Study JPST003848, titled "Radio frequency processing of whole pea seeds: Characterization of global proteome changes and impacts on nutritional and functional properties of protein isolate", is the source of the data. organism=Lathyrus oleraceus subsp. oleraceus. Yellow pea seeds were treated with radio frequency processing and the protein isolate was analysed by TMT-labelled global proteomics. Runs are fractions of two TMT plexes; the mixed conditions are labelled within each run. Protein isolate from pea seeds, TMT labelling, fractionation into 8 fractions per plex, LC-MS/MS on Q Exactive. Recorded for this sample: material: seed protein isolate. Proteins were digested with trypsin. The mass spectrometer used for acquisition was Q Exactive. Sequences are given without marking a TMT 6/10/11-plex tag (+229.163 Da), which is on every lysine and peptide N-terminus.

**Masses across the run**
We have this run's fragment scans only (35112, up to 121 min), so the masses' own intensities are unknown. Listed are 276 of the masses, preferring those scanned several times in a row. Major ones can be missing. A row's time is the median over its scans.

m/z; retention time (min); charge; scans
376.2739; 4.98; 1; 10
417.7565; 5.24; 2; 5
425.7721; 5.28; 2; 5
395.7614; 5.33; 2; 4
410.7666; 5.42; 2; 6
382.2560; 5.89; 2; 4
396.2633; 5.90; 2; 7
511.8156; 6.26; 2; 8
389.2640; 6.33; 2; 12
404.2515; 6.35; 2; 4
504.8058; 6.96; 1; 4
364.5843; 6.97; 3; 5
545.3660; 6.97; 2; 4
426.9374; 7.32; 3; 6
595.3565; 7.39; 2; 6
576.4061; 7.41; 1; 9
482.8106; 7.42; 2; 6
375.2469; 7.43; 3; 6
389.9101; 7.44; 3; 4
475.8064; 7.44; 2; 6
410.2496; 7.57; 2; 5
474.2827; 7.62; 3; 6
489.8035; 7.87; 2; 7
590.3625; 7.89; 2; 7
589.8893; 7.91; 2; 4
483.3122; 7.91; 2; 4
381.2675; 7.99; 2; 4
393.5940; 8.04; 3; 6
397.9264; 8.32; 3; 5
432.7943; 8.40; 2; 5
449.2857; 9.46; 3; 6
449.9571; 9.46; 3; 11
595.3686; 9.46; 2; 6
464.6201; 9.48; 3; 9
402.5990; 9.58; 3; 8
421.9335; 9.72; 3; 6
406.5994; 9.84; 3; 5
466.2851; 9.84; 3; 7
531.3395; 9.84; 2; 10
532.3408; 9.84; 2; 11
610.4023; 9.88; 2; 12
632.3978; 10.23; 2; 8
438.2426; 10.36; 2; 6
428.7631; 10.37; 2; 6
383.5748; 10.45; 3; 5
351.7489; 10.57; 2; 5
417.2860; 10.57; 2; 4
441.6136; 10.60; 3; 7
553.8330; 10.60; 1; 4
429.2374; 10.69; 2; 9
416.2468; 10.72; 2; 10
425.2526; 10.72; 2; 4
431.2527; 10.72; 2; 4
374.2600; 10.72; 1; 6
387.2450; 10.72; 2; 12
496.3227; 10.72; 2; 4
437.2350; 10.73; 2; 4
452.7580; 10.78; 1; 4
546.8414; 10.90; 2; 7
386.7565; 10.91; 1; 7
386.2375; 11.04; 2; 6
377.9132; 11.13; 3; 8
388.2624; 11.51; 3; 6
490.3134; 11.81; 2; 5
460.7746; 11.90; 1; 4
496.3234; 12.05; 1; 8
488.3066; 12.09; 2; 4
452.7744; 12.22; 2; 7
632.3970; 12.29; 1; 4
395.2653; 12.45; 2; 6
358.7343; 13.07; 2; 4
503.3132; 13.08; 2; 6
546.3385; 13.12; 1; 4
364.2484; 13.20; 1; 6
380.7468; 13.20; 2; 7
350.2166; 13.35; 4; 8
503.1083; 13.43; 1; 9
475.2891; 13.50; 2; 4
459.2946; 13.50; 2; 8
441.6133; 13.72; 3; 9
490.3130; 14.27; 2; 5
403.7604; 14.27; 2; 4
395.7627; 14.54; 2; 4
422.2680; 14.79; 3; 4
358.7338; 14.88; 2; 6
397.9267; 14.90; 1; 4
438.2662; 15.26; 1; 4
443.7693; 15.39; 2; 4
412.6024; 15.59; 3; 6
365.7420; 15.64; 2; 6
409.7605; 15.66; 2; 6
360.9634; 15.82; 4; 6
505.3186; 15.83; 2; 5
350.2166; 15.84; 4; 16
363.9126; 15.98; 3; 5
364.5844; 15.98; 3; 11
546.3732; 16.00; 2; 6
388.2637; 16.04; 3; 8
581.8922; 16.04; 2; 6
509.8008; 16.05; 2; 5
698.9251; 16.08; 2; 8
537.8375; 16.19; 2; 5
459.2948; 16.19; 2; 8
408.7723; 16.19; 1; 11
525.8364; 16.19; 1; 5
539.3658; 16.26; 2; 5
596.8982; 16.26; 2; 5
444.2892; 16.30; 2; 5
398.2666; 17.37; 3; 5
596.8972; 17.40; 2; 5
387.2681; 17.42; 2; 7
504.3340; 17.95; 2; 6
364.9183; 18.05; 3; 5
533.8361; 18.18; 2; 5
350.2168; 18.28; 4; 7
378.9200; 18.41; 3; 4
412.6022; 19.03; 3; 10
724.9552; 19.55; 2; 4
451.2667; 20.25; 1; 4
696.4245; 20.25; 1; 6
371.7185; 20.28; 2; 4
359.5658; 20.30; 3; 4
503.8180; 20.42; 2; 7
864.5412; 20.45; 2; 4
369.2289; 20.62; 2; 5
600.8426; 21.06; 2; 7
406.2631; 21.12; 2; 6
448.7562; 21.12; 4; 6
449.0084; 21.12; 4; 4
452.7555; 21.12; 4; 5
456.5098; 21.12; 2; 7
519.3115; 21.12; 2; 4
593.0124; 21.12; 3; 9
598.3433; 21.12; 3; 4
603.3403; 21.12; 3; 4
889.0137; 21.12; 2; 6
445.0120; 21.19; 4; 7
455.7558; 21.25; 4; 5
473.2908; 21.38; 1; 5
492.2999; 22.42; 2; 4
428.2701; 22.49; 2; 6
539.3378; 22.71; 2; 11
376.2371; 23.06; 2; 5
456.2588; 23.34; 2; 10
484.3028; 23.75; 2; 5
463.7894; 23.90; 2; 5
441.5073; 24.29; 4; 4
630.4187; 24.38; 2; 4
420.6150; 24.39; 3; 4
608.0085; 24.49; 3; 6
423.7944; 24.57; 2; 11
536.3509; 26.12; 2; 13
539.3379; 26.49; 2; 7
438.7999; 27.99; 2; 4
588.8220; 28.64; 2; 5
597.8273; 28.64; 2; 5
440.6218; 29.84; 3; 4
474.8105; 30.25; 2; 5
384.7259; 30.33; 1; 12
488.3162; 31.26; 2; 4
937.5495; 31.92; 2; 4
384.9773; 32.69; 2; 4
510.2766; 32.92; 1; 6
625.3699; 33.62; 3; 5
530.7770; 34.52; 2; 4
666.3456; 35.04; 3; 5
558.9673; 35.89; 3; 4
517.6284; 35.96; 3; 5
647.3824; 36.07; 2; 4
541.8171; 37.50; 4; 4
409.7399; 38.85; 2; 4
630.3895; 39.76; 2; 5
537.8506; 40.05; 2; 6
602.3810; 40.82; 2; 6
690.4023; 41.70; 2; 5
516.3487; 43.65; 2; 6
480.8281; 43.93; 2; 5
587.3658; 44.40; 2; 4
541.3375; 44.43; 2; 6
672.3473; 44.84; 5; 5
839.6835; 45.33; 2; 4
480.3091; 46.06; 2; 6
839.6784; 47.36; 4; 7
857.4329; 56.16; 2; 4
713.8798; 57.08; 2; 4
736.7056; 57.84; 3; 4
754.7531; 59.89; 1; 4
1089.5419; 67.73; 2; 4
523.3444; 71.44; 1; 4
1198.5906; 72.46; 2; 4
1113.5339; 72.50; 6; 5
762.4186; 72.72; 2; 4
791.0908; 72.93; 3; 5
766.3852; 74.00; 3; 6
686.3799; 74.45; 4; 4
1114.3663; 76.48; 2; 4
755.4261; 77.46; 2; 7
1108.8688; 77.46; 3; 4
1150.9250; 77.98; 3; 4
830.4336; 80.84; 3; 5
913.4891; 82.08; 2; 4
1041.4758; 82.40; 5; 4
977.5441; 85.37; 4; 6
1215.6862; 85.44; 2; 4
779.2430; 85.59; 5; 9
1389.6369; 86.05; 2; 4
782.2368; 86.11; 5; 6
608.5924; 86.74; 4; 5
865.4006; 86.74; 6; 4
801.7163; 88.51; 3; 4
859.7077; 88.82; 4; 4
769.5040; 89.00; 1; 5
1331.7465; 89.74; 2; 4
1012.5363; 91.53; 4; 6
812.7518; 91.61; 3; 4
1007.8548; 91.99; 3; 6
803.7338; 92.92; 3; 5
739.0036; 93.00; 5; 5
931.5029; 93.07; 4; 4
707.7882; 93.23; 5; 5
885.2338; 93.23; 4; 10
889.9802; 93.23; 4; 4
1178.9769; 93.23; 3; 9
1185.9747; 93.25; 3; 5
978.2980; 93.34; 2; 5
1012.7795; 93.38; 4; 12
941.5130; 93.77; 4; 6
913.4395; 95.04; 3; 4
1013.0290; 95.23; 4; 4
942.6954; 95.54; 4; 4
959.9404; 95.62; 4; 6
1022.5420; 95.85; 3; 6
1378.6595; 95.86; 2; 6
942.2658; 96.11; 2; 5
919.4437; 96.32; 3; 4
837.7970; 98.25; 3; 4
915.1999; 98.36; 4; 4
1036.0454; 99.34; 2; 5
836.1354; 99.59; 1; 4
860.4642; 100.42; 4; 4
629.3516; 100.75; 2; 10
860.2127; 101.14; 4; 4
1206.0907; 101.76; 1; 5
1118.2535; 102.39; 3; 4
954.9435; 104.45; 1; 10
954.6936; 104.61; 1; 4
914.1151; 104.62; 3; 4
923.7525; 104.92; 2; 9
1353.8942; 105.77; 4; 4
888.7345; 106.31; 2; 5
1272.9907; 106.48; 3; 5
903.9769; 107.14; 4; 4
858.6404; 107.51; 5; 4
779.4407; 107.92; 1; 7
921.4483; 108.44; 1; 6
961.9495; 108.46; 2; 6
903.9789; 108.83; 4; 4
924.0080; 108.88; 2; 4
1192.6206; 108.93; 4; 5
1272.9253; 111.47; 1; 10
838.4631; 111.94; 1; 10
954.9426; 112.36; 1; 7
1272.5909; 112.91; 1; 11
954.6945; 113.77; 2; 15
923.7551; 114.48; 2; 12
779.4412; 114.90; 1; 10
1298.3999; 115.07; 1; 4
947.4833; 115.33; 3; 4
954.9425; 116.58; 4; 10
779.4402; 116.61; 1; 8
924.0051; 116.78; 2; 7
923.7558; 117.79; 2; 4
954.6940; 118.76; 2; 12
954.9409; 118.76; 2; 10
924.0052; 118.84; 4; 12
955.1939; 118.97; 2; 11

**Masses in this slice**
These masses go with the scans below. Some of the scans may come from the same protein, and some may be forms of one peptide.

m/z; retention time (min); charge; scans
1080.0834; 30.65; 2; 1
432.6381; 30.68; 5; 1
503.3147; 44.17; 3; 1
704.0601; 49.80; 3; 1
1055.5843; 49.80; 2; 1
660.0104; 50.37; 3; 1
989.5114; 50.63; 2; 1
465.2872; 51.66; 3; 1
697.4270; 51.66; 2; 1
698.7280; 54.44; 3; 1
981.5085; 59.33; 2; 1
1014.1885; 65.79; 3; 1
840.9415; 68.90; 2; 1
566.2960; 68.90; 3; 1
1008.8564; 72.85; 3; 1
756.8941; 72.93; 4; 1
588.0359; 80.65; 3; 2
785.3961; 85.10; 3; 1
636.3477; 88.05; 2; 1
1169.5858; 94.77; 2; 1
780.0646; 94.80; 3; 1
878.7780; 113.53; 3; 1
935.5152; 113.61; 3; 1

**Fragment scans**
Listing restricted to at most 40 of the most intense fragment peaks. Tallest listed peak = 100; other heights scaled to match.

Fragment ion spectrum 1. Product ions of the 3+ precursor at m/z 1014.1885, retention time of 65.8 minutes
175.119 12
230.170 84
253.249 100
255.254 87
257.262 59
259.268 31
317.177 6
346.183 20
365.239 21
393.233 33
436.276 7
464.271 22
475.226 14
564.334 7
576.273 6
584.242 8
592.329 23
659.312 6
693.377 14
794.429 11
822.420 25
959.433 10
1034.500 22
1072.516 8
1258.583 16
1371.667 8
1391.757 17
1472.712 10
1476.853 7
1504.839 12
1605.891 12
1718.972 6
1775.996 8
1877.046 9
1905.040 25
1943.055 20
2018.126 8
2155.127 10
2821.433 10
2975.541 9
Possible peptides:
1. YAQTEPDKLTLGEIWNM(ox)TEGNR | near certain
Interpreted peaks: 175.119 (y1) | 230.170 (whole tag) | 346.183 (y3) | 365.239 (a1) | 393.233 (b1) | 436.276 (a2) | 464.271 (b2) | 475.226 (y4) | 564.334 (a3) | 576.273 (y5) | 592.329 (b3) | 659.312 (y6-CH4SO) | 693.377 (b4) | 794.429 (a5) | 822.420 (b5) | 959.433 (y8-CH4SO) | 1034.500 (b7) | 1072.516 (y9-CH4SO) | 1258.583 (y11-CH4SO) | 1371.667 (y12-CH4SO) | 1391.757 (b8) | 1472.712 (y13-CH4SO) | 1476.853 (a9) | 1504.839 (b9) | 1605.891 (b10) | 1718.972 (b11) | 1775.996 (b12) | 1877.046 (a13) | 1905.040 (b13) | 1943.055 (y15-CH4SO) | 2018.126 (b14) | 2155.127 (y17-CH4SO)

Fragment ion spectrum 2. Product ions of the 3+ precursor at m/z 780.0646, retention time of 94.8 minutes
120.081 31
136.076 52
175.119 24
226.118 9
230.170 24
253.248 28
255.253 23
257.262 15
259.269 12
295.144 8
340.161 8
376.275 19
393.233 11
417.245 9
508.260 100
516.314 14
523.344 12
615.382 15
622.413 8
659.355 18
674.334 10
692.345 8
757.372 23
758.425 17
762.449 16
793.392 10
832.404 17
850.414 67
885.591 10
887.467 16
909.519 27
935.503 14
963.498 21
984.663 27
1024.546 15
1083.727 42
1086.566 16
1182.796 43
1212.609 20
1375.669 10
Possible peptides:
1. YDPSTGIYGMDFFVVLER | near certain
Interpreted peaks: 120.081 (immonium F) | 136.076 (immonium Y) | 175.119 (y1) | 230.170 (whole tag) | 295.144 (FF internal) | 393.233 (b1) | 417.245 (y3) | 508.260 (b2) | 516.314 (y4) | 615.382 (y5) | 674.334 (b4-H2O) | 692.345 (b4) | 762.449 (y6) | 793.392 (b5) | 832.404 (b6-H2O) | 850.414 (b6) | 909.519 (y7) | 935.503 (a7) | 963.498 (b7) | 1024.546 (y8) | 1212.609 (y10) | 1375.669 (y11)

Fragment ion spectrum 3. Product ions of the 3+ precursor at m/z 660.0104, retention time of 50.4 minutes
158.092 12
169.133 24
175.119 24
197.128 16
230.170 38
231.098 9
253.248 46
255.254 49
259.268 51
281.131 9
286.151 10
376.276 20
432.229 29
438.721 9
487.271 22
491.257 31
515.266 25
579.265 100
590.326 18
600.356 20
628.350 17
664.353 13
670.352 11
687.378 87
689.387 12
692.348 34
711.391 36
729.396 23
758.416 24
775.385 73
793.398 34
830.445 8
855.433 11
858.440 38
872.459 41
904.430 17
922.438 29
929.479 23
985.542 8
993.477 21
Possible peptides:
1. DSM(ox)ITEALNAPVSTQR | near certain
Interpreted peaks: 158.092 (y1-NH3) | 169.133 (PV-CO internal) | 175.119 (y1) | 197.128 (PV internal) | 230.170 (whole tag) | 231.098 (TE internal) | 286.151 (y2-NH3) | 432.229 (b2) | 491.257 (y4) | 515.266 (b3-CH4SO) | 579.265 (b3) | 590.326 (y5) | 628.350 (b4-CH4SO) | 664.353 (a4) | 670.352 (y6-NH3) | 687.378 (y6) | 692.348 (b4) | 729.396 (b5-CH4SO) | 758.416 (y7) | 775.385 (b5-H2O) | 793.398 (b5) | 855.433 (y8-NH3) | 858.440 (b6-CH4SO) | 872.459 (y8) | 904.430 (b6-H2O) | 922.438 (b6) | 929.479 (b7-CH4SO) | 985.542 (y9) | 993.477 (b7)

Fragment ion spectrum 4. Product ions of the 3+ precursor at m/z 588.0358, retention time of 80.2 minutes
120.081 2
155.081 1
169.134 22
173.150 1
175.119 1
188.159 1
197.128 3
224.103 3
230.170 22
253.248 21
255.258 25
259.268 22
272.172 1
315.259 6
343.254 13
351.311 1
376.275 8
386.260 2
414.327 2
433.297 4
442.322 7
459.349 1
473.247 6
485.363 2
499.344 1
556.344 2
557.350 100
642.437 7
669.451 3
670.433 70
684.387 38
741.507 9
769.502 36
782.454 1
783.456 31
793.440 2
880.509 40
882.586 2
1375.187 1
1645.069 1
Possible peptides: unknown

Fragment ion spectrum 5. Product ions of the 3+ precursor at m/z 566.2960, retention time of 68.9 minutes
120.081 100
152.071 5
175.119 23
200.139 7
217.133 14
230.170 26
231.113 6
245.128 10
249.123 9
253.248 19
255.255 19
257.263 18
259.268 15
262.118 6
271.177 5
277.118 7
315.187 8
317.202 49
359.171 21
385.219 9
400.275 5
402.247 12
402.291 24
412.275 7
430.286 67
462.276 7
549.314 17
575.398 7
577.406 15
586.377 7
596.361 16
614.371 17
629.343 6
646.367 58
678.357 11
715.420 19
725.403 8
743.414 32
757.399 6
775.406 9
Possible peptides:
1. SSLEEM(diox)LDSLRR | long shot
Interpreted peaks: 175.119 (y1) | 230.170 (whole tag) | 317.202 (b1) | 629.343 (y5-NH3) | 646.367 (b4) | 757.399 (b5-H2O) | 775.406 (b5)

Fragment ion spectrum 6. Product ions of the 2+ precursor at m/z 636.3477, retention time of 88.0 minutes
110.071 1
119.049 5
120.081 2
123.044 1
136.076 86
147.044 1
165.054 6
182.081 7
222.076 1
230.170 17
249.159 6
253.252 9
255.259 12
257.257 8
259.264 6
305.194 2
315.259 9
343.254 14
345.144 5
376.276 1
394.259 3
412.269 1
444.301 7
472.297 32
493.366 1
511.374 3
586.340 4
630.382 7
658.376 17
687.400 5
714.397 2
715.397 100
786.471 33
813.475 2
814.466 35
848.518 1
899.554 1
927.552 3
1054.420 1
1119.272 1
Possible peptides:
1. LEWGVLYY | near certain
Interpreted peaks: 136.076 (immonium Y) | 182.081 (y1) | 230.170 (whole tag) | 315.259 (a1) | 343.254 (b1) | 345.144 (y2) | 444.301 (a2) | 472.297 (b2) | 630.382 (a3) | 658.376 (b3) | 687.400 (a4) | 715.397 (b4) | 786.471 (a5) | 814.466 (b5) | 899.554 (a6) | 927.552 (b6)

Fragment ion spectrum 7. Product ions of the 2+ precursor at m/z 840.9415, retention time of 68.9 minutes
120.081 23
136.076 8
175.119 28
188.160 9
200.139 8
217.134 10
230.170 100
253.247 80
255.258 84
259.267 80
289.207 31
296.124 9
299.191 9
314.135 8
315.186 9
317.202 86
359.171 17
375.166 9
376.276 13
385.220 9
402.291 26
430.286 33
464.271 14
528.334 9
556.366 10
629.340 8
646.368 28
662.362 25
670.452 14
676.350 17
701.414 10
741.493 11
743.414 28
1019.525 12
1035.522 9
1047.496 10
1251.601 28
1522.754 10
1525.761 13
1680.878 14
Possible peptides:
1. SSLEEM(ox)LDSLRR | long shot
Interpreted peaks: 175.119 (y1) | 230.170 (whole tag) | 289.207 (a1) | 317.202 (b1) | 629.340 (y5-NH3) | 646.368 (b4) | 1035.522 (b7) | 1680.878 (precursor)

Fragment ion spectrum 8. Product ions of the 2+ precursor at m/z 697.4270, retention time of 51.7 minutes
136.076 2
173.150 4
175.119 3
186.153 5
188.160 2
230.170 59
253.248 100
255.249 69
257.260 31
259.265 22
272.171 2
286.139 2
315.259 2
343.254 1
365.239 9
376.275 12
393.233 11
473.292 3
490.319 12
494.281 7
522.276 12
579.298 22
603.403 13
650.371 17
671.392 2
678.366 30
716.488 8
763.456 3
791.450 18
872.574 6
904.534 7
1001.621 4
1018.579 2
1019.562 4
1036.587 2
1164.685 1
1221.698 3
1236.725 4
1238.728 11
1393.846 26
Possible peptides:
1. YEGVILNK | near certain
Interpreted peaks: 136.076 (immonium Y) | 230.170 (whole tag) | 286.139 (EGV internal) | 365.239 (a1) | 376.275 (y1) | 393.233 (b1) | 473.292 (y2-NH3) | 490.319 (y2) | 494.281 (a2) | 522.276 (b2) | 579.298 (b3) | 603.403 (y3) | 650.371 (a4) | 678.366 (b4) | 716.488 (y4) | 763.456 (a5) | 791.450 (b5) | 872.574 (y6) | 904.534 (b6) | 1001.621 (y7) | 1018.579 (b7) | 1393.846 (precursor)

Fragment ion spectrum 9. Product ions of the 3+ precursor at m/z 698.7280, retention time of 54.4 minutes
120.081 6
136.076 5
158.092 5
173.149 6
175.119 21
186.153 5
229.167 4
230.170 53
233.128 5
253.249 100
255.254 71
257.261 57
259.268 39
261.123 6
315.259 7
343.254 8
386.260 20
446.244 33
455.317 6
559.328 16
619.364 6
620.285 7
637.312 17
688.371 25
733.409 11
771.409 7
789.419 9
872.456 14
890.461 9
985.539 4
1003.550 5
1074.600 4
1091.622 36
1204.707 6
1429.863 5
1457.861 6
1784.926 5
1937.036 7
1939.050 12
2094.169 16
Possible peptides:
1. TDLETTLPKPYMAR | near certain
Interpreted peaks: 136.076 (immonium Y) | 158.092 (y1-NH3) | 175.119 (y1) | 230.170 (whole tag) | 446.244 (b2) | 559.328 (b3) | 620.285 (y5-NH3) | 637.312 (y5) | 688.371 (b4) | 771.409 (b5-H2O) | 789.419 (b5) | 872.456 (b6-H2O) | 890.461 (b6) | 985.539 (b7-H2O) | 1003.550 (b7) | 1074.600 (y7-NH3) | 1091.622 (y7) | 1204.707 (y8) | 1429.863 (a9) | 1457.861 (b9) | 2094.169 (precursor)

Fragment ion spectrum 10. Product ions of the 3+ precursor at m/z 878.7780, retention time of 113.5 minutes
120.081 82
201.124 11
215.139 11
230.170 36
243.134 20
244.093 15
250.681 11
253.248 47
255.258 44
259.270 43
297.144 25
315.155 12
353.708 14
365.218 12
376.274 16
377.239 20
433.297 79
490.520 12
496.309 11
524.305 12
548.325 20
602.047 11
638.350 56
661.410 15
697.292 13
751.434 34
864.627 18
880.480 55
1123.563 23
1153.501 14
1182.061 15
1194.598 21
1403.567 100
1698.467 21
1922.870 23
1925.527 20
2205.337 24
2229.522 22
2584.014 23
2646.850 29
Possible peptides: no reliable match

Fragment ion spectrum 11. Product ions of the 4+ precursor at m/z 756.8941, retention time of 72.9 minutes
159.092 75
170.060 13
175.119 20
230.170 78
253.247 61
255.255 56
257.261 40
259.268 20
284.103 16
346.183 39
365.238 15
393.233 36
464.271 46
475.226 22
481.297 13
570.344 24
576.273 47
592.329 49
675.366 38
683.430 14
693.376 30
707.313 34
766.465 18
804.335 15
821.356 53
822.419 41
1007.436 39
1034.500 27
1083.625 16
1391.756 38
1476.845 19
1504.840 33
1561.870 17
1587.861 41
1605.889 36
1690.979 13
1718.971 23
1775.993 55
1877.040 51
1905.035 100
Compared with scan 1, this peptide measures about 16.00 Da lighter. The peaks in common include that scan's b10, b11, b12, b13, y1, y3, y4 and y5.
Possible peptides:
1. YAQTEPDKLTLGEIWNMTEGNR | near certain
Interpreted peaks: 159.092 (immonium W) | 175.119 (y1) | 230.170 (whole tag) | 346.183 (y3) | 365.238 (a1) | 393.233 (b1) | 464.271 (b2) | 475.226 (y4) | 570.344 (PDK internal) | 576.273 (y5) | 592.329 (b3) | 675.366 (b4-H2O) | 683.430 (PDKL internal) | 693.376 (b4) | 707.313 (y6) | 804.335 (y7-NH3) | 821.356 (y7) | 822.419 (b5) | 1007.436 (y8) | 1034.500 (b7) | 1391.756 (b8) | 1476.845 (a9) | 1504.840 (b9) | 1605.889 (b10) | 1690.979 (a11) | 1718.971 (b11) | 1775.993 (b12) | 1877.040 (a13) | 1905.035 (b13)

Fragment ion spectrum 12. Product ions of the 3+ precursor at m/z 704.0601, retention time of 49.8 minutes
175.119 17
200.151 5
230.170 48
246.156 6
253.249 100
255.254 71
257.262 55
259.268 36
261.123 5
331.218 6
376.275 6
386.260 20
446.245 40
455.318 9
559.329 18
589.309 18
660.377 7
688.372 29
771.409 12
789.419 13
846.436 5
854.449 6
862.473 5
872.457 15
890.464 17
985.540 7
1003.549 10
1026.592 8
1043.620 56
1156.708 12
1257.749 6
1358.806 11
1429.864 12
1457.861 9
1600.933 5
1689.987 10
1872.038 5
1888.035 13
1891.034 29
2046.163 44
Compared with scan 9, this peptide measures about 16.00 Da heavier. Recurring here: that scan's b2, b3, b4, b5, b6, b7, b9 and y1.
Possible peptides:
1. TDLETTLPKPYM(ox)AR | near certain
Interpreted peaks: 175.119 (y1) | 230.170 (whole tag) | 246.156 (y2) | 331.218 (b1) | 446.245 (b2) | 559.329 (b3) | 589.309 (y5-CH4SO) | 660.377 (a4) | 688.372 (b4) | 771.409 (b5-H2O) | 789.419 (b5) | 862.473 (a6) | 872.457 (b6-H2O) | 890.464 (b6) | 985.540 (b7-H2O) | 1003.549 (b7) | 1043.620 (y7-CH4SO) | 1156.708 (y8-CH4SO) | 1257.749 (y9-CH4SO) | 1358.806 (y10-CH4SO) | 1429.864 (a9) | 1457.861 (b9) | 1600.933 (y12-CH4SO)

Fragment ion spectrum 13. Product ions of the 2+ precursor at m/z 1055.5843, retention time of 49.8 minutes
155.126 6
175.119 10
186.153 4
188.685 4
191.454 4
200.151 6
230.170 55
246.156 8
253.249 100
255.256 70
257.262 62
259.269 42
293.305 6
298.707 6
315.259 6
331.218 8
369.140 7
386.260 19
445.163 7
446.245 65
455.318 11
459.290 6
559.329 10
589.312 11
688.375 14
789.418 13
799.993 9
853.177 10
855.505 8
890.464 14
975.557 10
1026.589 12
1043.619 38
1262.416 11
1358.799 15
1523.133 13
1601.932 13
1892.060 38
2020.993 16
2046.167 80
Same neutral mass as scan 12, at another charge and at about the same time. Recurring here: that scan's b1, b2, b3, b4, b5, b6, y1 and y2.
Possible peptides:
1. TDLETTLPKPYM(ox)AR | near certain
Interpreted peaks: 175.119 (y1) | 230.170 (whole tag) | 246.156 (y2) | 331.218 (b1) | 446.245 (b2) | 559.329 (b3) | 589.312 (y5-CH4SO) | 688.375 (b4) | 789.418 (b5) | 890.464 (b6) | 1043.619 (y7-CH4SO) | 1358.799 (y10-CH4SO)

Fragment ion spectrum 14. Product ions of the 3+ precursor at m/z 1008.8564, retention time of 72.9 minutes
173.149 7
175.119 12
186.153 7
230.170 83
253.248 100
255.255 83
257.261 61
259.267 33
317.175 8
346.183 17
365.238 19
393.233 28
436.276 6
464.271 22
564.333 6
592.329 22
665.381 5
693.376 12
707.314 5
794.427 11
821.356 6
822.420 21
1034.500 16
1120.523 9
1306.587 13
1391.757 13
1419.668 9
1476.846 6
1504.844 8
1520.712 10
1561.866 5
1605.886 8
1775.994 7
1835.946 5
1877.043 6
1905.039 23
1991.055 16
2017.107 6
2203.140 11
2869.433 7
Same neutral mass as scan 11, at another charge and at about the same time. The peaks in common include scan 11's b9, b10, b12, b13, y1, y3, y6 and y7.
Possible peptides:
1. YAQTEPDKLTLGEIWNMTEGNR | near certain
Interpreted peaks: 175.119 (y1) | 230.170 (whole tag) | 346.183 (y3) | 365.238 (a1) | 393.233 (b1) | 436.276 (a2) | 464.271 (b2) | 564.333 (a3) | 592.329 (b3) | 665.381 (a4) | 693.376 (b4) | 707.314 (y6) | 794.427 (a5) | 821.356 (y7) | 822.420 (b5) | 1034.500 (b7) | 1120.523 (y9) | 1306.587 (y11) | 1391.757 (b8) | 1419.668 (y12) | 1476.846 (a9) | 1504.844 (b9) | 1520.712 (y13) | 1605.886 (b10) | 1775.994 (b12) | 1877.043 (a13) | 1905.039 (b13) | 1991.055 (y15) | 2203.140 (y17)

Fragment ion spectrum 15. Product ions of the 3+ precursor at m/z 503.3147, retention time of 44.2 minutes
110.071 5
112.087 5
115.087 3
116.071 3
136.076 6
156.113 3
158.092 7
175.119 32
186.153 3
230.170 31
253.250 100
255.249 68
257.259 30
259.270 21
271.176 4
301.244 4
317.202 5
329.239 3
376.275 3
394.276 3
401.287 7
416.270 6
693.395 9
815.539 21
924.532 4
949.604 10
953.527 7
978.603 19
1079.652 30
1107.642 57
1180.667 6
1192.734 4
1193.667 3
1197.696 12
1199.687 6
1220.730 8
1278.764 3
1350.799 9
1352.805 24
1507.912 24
Possible peptides:
1. VKEYELLR | near certain
Interpreted peaks: 112.087 (immonium R-NH3) | 136.076 (immonium Y) | 158.092 (y1-NH3) | 175.119 (y1) | 230.170 (whole tag) | 271.176 (y2-NH3) | 301.244 (a1) | 329.239 (b1) | 401.287 (y3) | 693.395 (y5) | 815.539 (b3) | 978.603 (b4) | 1079.652 (a5) | 1107.642 (b5) | 1192.734 (a6) | 1220.730 (b6)

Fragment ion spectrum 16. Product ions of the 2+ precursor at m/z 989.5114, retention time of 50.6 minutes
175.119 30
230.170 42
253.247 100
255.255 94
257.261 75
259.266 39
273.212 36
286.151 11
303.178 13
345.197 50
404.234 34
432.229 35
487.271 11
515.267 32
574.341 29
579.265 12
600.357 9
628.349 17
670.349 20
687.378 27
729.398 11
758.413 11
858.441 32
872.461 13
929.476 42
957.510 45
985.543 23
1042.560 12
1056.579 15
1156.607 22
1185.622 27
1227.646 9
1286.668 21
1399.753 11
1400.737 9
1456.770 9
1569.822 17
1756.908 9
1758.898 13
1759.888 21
Same neutral mass as scan 3, at another charge and at about the same time. Shared peaks include that scan's b2, b3, y1, y6, y7, y8 and y9.
Possible peptides:
1. DSM(ox)ITEALNAPVSTQR | near certain
Interpreted peaks: 175.119 (y1) | 230.170 (whole tag) | 286.151 (y2-NH3) | 303.178 (y2) | 345.197 (b1) | 404.234 (a2) | 432.229 (b2) | 515.267 (b3-CH4SO) | 579.265 (b3) | 628.349 (b4-CH4SO) | 670.349 (y6-NH3) | 687.378 (y6) | 729.398 (b5-CH4SO) | 758.413 (y7) | 858.441 (b6-CH4SO) | 872.461 (y8) | 929.476 (b7-CH4SO) | 957.510 (precursor-CH4SO^2+) | 985.543 (y9) | 1042.560 (b8-CH4SO) | 1056.579 (y10) | 1156.607 (b9-CH4SO) | 1185.622 (y11) | 1227.646 (b10-CH4SO) | 1286.668 (y12) | 1399.753 (y13) | 1569.822 (y15-CH4SO)

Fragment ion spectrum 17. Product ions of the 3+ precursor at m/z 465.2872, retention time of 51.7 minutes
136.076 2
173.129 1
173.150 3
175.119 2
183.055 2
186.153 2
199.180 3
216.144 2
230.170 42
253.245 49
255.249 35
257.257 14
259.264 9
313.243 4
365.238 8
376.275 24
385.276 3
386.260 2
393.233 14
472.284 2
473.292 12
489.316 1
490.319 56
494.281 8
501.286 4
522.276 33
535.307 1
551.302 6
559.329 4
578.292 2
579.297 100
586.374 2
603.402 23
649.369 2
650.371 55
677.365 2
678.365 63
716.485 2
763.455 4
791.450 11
Same neutral mass as scan 8, in a different charge state and at about the same time. The peaks in common include that scan's b2, b3, b4, b5, y1, y2, y3 and y4.
Possible peptides:
1. YEGVILNK | near certain
Interpreted peaks: 136.076 (immonium Y) | 230.170 (whole tag) | 365.238 (a1) | 376.275 (y1) | 393.233 (b1) | 473.292 (y2-NH3) | 490.319 (y2) | 494.281 (a2) | 522.276 (b2) | 551.302 (a3) | 579.297 (b3) | 586.374 (y3-NH3) | 603.402 (y3) | 650.371 (a4) | 678.365 (b4) | 716.485 (y4) | 763.455 (a5) | 791.450 (b5)

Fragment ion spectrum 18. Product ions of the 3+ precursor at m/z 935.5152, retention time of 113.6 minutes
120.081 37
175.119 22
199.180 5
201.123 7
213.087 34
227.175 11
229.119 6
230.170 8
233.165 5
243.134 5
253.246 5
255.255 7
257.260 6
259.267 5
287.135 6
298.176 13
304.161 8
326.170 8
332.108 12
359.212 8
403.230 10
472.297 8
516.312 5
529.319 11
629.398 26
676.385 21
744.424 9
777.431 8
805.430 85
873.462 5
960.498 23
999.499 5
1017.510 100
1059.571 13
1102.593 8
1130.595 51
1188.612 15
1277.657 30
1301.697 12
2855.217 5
Possible peptides:
1. ELGFEPDIFILLEVSEDILVER | near certain
Interpreted peaks: 120.081 (immonium F) | 175.119 (y1) | 199.180 (IL-CO internal) | 201.123 (DI-CO internal) | 213.087 (PD internal) | 227.175 (IL internal) | 229.119 (DI internal) | 230.170 (whole tag) | 243.134 (LE internal) | 287.135 (y2-NH3) | 304.161 (y2) | 326.170 (PDI internal) | 332.108 (SED internal) | 359.212 (b1) | 403.230 (y3) | 472.297 (b2) | 516.312 (y4) | 529.319 (b3) | 629.398 (y5) | 676.385 (b4) | 744.424 (y6) | 777.431 (a5) | 805.430 (b5) | 873.462 (y7) | 960.498 (y8) | 999.499 (b7-H2O) | 1017.510 (b7) | 1059.571 (y9) | 1102.593 (a8) | 1130.595 (b8) | 1188.612 (y10) | 1277.657 (b9) | 1301.697 (y11)

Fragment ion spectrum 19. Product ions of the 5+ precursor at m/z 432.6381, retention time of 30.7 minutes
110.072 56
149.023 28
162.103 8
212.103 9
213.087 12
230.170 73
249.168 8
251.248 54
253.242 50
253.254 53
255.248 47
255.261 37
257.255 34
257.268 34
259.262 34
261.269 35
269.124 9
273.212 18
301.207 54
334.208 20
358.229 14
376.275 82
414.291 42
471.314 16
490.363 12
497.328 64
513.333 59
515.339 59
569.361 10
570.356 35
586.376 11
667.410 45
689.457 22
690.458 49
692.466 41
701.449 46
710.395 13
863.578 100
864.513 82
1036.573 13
Possible peptides:
1. ALTAPDTSHPNGTPGHK | near certain
Interpreted peaks: 110.072 (immonium H) | 230.170 (whole tag) | 269.124 (PNG internal) | 273.212 (a1) | 301.207 (b1) | 334.208 (y4^2+) | 376.275 (y1) | 414.291 (b2) | 497.328 (b3-H2O) | 513.333 (y2) | 515.339 (b3) | 570.356 (y3) | 586.376 (b4) | 667.410 (y4) | 1036.573 (y8)

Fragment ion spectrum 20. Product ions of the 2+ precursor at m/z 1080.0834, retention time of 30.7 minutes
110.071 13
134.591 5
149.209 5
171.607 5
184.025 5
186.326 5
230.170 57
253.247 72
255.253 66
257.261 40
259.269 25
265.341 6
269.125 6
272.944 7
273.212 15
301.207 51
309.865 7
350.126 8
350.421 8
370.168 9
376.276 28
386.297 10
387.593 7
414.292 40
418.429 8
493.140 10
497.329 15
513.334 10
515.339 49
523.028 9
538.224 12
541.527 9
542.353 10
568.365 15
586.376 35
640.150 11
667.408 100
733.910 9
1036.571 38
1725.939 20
The same neutral mass as scan 19, at another charge and at about the same time. Recurring here: that scan's b1, b2, b3, b4, y1, y2, y4 and y8.
Possible peptides:
1. ALTAPDTSHPNGTPGHK | near certain
Interpreted peaks: 110.071 (immonium H) | 230.170 (whole tag) | 269.125 (PNG internal) | 273.212 (a1) | 301.207 (b1) | 376.276 (y1) | 386.297 (a2) | 414.292 (b2) | 497.329 (b3-H2O) | 513.334 (y2) | 515.339 (b3) | 538.224 (PDTSH internal) | 568.365 (b4-H2O) | 586.376 (b4) | 667.408 (y4) | 1036.571 (y8)

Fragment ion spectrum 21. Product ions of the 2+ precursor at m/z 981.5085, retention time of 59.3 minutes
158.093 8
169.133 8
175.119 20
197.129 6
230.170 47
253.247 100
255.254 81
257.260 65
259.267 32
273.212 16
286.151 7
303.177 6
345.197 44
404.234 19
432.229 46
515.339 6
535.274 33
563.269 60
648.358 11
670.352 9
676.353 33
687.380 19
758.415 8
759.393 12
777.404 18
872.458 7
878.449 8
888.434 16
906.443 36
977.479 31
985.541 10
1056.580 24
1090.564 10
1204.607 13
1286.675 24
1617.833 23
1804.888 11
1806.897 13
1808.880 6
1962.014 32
Compared with scan 16, the neutral mass is about 16.01 Da lighter. Shared peaks include scan 16's y1, y2, y6, y7, y8, y9, y10 and y12. Moved by the same mass: that scan's b3 to 563.269.
Possible peptides:
1. DSMITEALNAPVSTQR | near certain
Interpreted peaks: 158.093 (y1-NH3) | 169.133 (PV-CO internal) | 175.119 (y1) | 197.129 (PV internal) | 230.170 (whole tag) | 286.151 (y2-NH3) | 303.177 (y2) | 345.197 (b1) | 404.234 (a2) | 432.229 (b2) | 535.274 (a3) | 563.269 (b3) | 648.358 (a4) | 670.352 (y6-NH3) | 676.353 (b4) | 687.380 (y6) | 758.415 (y7) | 759.393 (b5-H2O) | 777.404 (b5) | 872.458 (y8) | 878.449 (a6) | 888.434 (b6-H2O) | 906.443 (b6) | 977.479 (b7) | 985.541 (y9) | 1056.580 (y10) | 1090.564 (b8) | 1204.607 (b9) | 1286.675 (y12) | 1617.833 (y15) | 1962.014 (precursor)

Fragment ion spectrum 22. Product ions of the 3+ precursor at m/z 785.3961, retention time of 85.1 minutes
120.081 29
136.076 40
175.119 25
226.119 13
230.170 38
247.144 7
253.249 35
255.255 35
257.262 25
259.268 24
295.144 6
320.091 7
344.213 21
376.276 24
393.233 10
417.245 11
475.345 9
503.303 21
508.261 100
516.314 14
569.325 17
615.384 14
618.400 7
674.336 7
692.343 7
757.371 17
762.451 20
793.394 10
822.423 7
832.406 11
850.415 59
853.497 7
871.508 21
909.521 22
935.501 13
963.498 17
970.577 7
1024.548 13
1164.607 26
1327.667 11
Against scan 2, this peptide measures about 15.99 Da heavier. Shared peaks include that scan's b7, y1, y3, y4, y5, y6, y7 and y8.
Possible peptides:
1. YDPSTGIYGM(ox)DFFVVLER | near certain
Interpreted peaks: 120.081 (immonium F) | 136.076 (immonium Y) | 175.119 (y1) | 230.170 (whole tag) | 247.144 (FV internal) | 295.144 (FF internal) | 320.091 (GM(ox)D internal) | 393.233 (b1) | 417.245 (y3) | 508.261 (b2) | 516.314 (y4) | 615.384 (y5) | 674.336 (b4-H2O) | 692.343 (b4) | 762.451 (y6) | 793.394 (b5) | 822.423 (a6) | 832.406 (b6-H2O) | 850.415 (b6) | 909.521 (y7) | 935.501 (a7) | 963.498 (b7) | 1024.548 (y8) | 1164.607 (y10-CH4SO) | 1327.667 (y11-CH4SO)

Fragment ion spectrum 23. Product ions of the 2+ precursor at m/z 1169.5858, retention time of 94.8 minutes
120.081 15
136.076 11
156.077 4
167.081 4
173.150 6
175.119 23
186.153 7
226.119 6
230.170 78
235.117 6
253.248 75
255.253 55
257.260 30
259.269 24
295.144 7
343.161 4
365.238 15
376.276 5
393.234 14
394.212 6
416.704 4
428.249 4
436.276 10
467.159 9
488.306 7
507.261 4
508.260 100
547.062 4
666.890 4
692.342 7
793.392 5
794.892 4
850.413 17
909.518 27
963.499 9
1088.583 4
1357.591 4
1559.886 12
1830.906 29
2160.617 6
The same neutral mass as scan 2, at another charge and at about the same time. Shared peaks include scan 2's b1, b2, b4, b5, b6, b7, y1 and y7.
Possible peptides:
1. YDPSTGIYGMDFFVVLER | very likely
Interpreted peaks: 120.081 (immonium F) | 136.076 (immonium Y) | 175.119 (y1) | 230.170 (whole tag) | 295.144 (FF internal) | 343.161 (PSTG internal) | 365.238 (a1) | 393.234 (b1) | 394.212 (FFV internal) | 467.159 (YGMD internal) | 508.260 (b2) | 692.342 (b4) | 793.392 (b5) | 850.413 (b6) | 909.518 (y7) | 963.499 (b7) | 1830.906 (y16)

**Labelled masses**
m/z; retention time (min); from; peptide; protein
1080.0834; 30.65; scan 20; ALTAPDTSHPNGTPGHK; Peroxygenase (A0A9D4W9R0)
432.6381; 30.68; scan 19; ALTAPDTSHPNGTPGHK; Peroxygenase (A0A9D4W9R0)
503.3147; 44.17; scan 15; VKEYELLR; 60S ribosomal protein L11 (A0A9D4VP59)
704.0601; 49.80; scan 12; TDLETTLPKPYM(ox)AR; Peroxygenase (A0A9D4W9R0)
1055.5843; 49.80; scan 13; TDLETTLPKPYM(ox)AR; Peroxygenase (A0A9D4W9R0)
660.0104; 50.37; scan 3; DSM(ox)ITEALNAPVSTQR; Peroxygenase (A0A9D4W9R0)
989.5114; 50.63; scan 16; DSM(ox)ITEALNAPVSTQR; Peroxygenase (A0A9D4W9R0)
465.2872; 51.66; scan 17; YEGVILNK; 60S ribosomal protein L11 (A0A9D4VP59)
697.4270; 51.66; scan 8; YEGVILNK; 60S ribosomal protein L11 (A0A9D4VP59)
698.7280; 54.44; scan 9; TDLETTLPKPYMAR; Peroxygenase (A0A9D4W9R0)
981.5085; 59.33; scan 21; DSMITEALNAPVSTQR; Peroxygenase (A0A9D4W9R0)
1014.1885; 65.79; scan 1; YAQTEPDKLTLGEIWNM(ox)TEGNR; Peroxygenase (A0A9D4W9R0)
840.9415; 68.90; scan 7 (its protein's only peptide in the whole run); SSLEEM(ox)LDSLRR (only a guess); Myosin-2 (A0A9D4XFY5), if the peptide is right (rests on one peptide)
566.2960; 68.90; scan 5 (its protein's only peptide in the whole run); SSLEEM(diox)LDSLRR (only a guess); Myosin-2 (A0A9D4XFY5), if the peptide is right (rests on one peptide)
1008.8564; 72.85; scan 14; YAQTEPDKLTLGEIWNMTEGNR; Peroxygenase (A0A9D4W9R0)
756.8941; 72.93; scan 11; YAQTEPDKLTLGEIWNMTEGNR; Peroxygenase (A0A9D4W9R0)
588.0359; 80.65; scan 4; unknown; -
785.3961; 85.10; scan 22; YDPSTGIYGM(ox)DFFVVLER; 60S ribosomal protein L11 (A0A9D4VP59)
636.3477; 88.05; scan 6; LEWGVLYY; Peroxygenase (A0A9D4W9R0)
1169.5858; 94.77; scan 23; YDPSTGIYGMDFFVVLER; 60S ribosomal protein L11 (A0A9D4VP59)
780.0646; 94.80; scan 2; YDPSTGIYGMDFFVVLER; 60S ribosomal protein L11 (A0A9D4VP59)
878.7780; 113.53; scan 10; unknown; -
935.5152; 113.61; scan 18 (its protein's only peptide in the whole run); ELGFEPDIFILLEVSEDILVER; adenylate kinase (A0A9D4VTI4) (rests on one peptide)

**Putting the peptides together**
- Scans 1, 3, 6, 9, 11, 12, 13, 14, 16, 19, 20 and 21: 5 peptides of Peroxygenase (KIW84_063752, A0A9D4W9R0). These scans cover residues 8-23, 27-57, 160-181 and 194-201 of its 241 residues.
- Scans 2, 8, 15, 17, 22 and 23: 3 peptides of 60S ribosomal protein L11 (KIW84_073617, A0A9D4VP59). These scans cover residues 201-208, 231-248 and 282-289 of its 293 residues.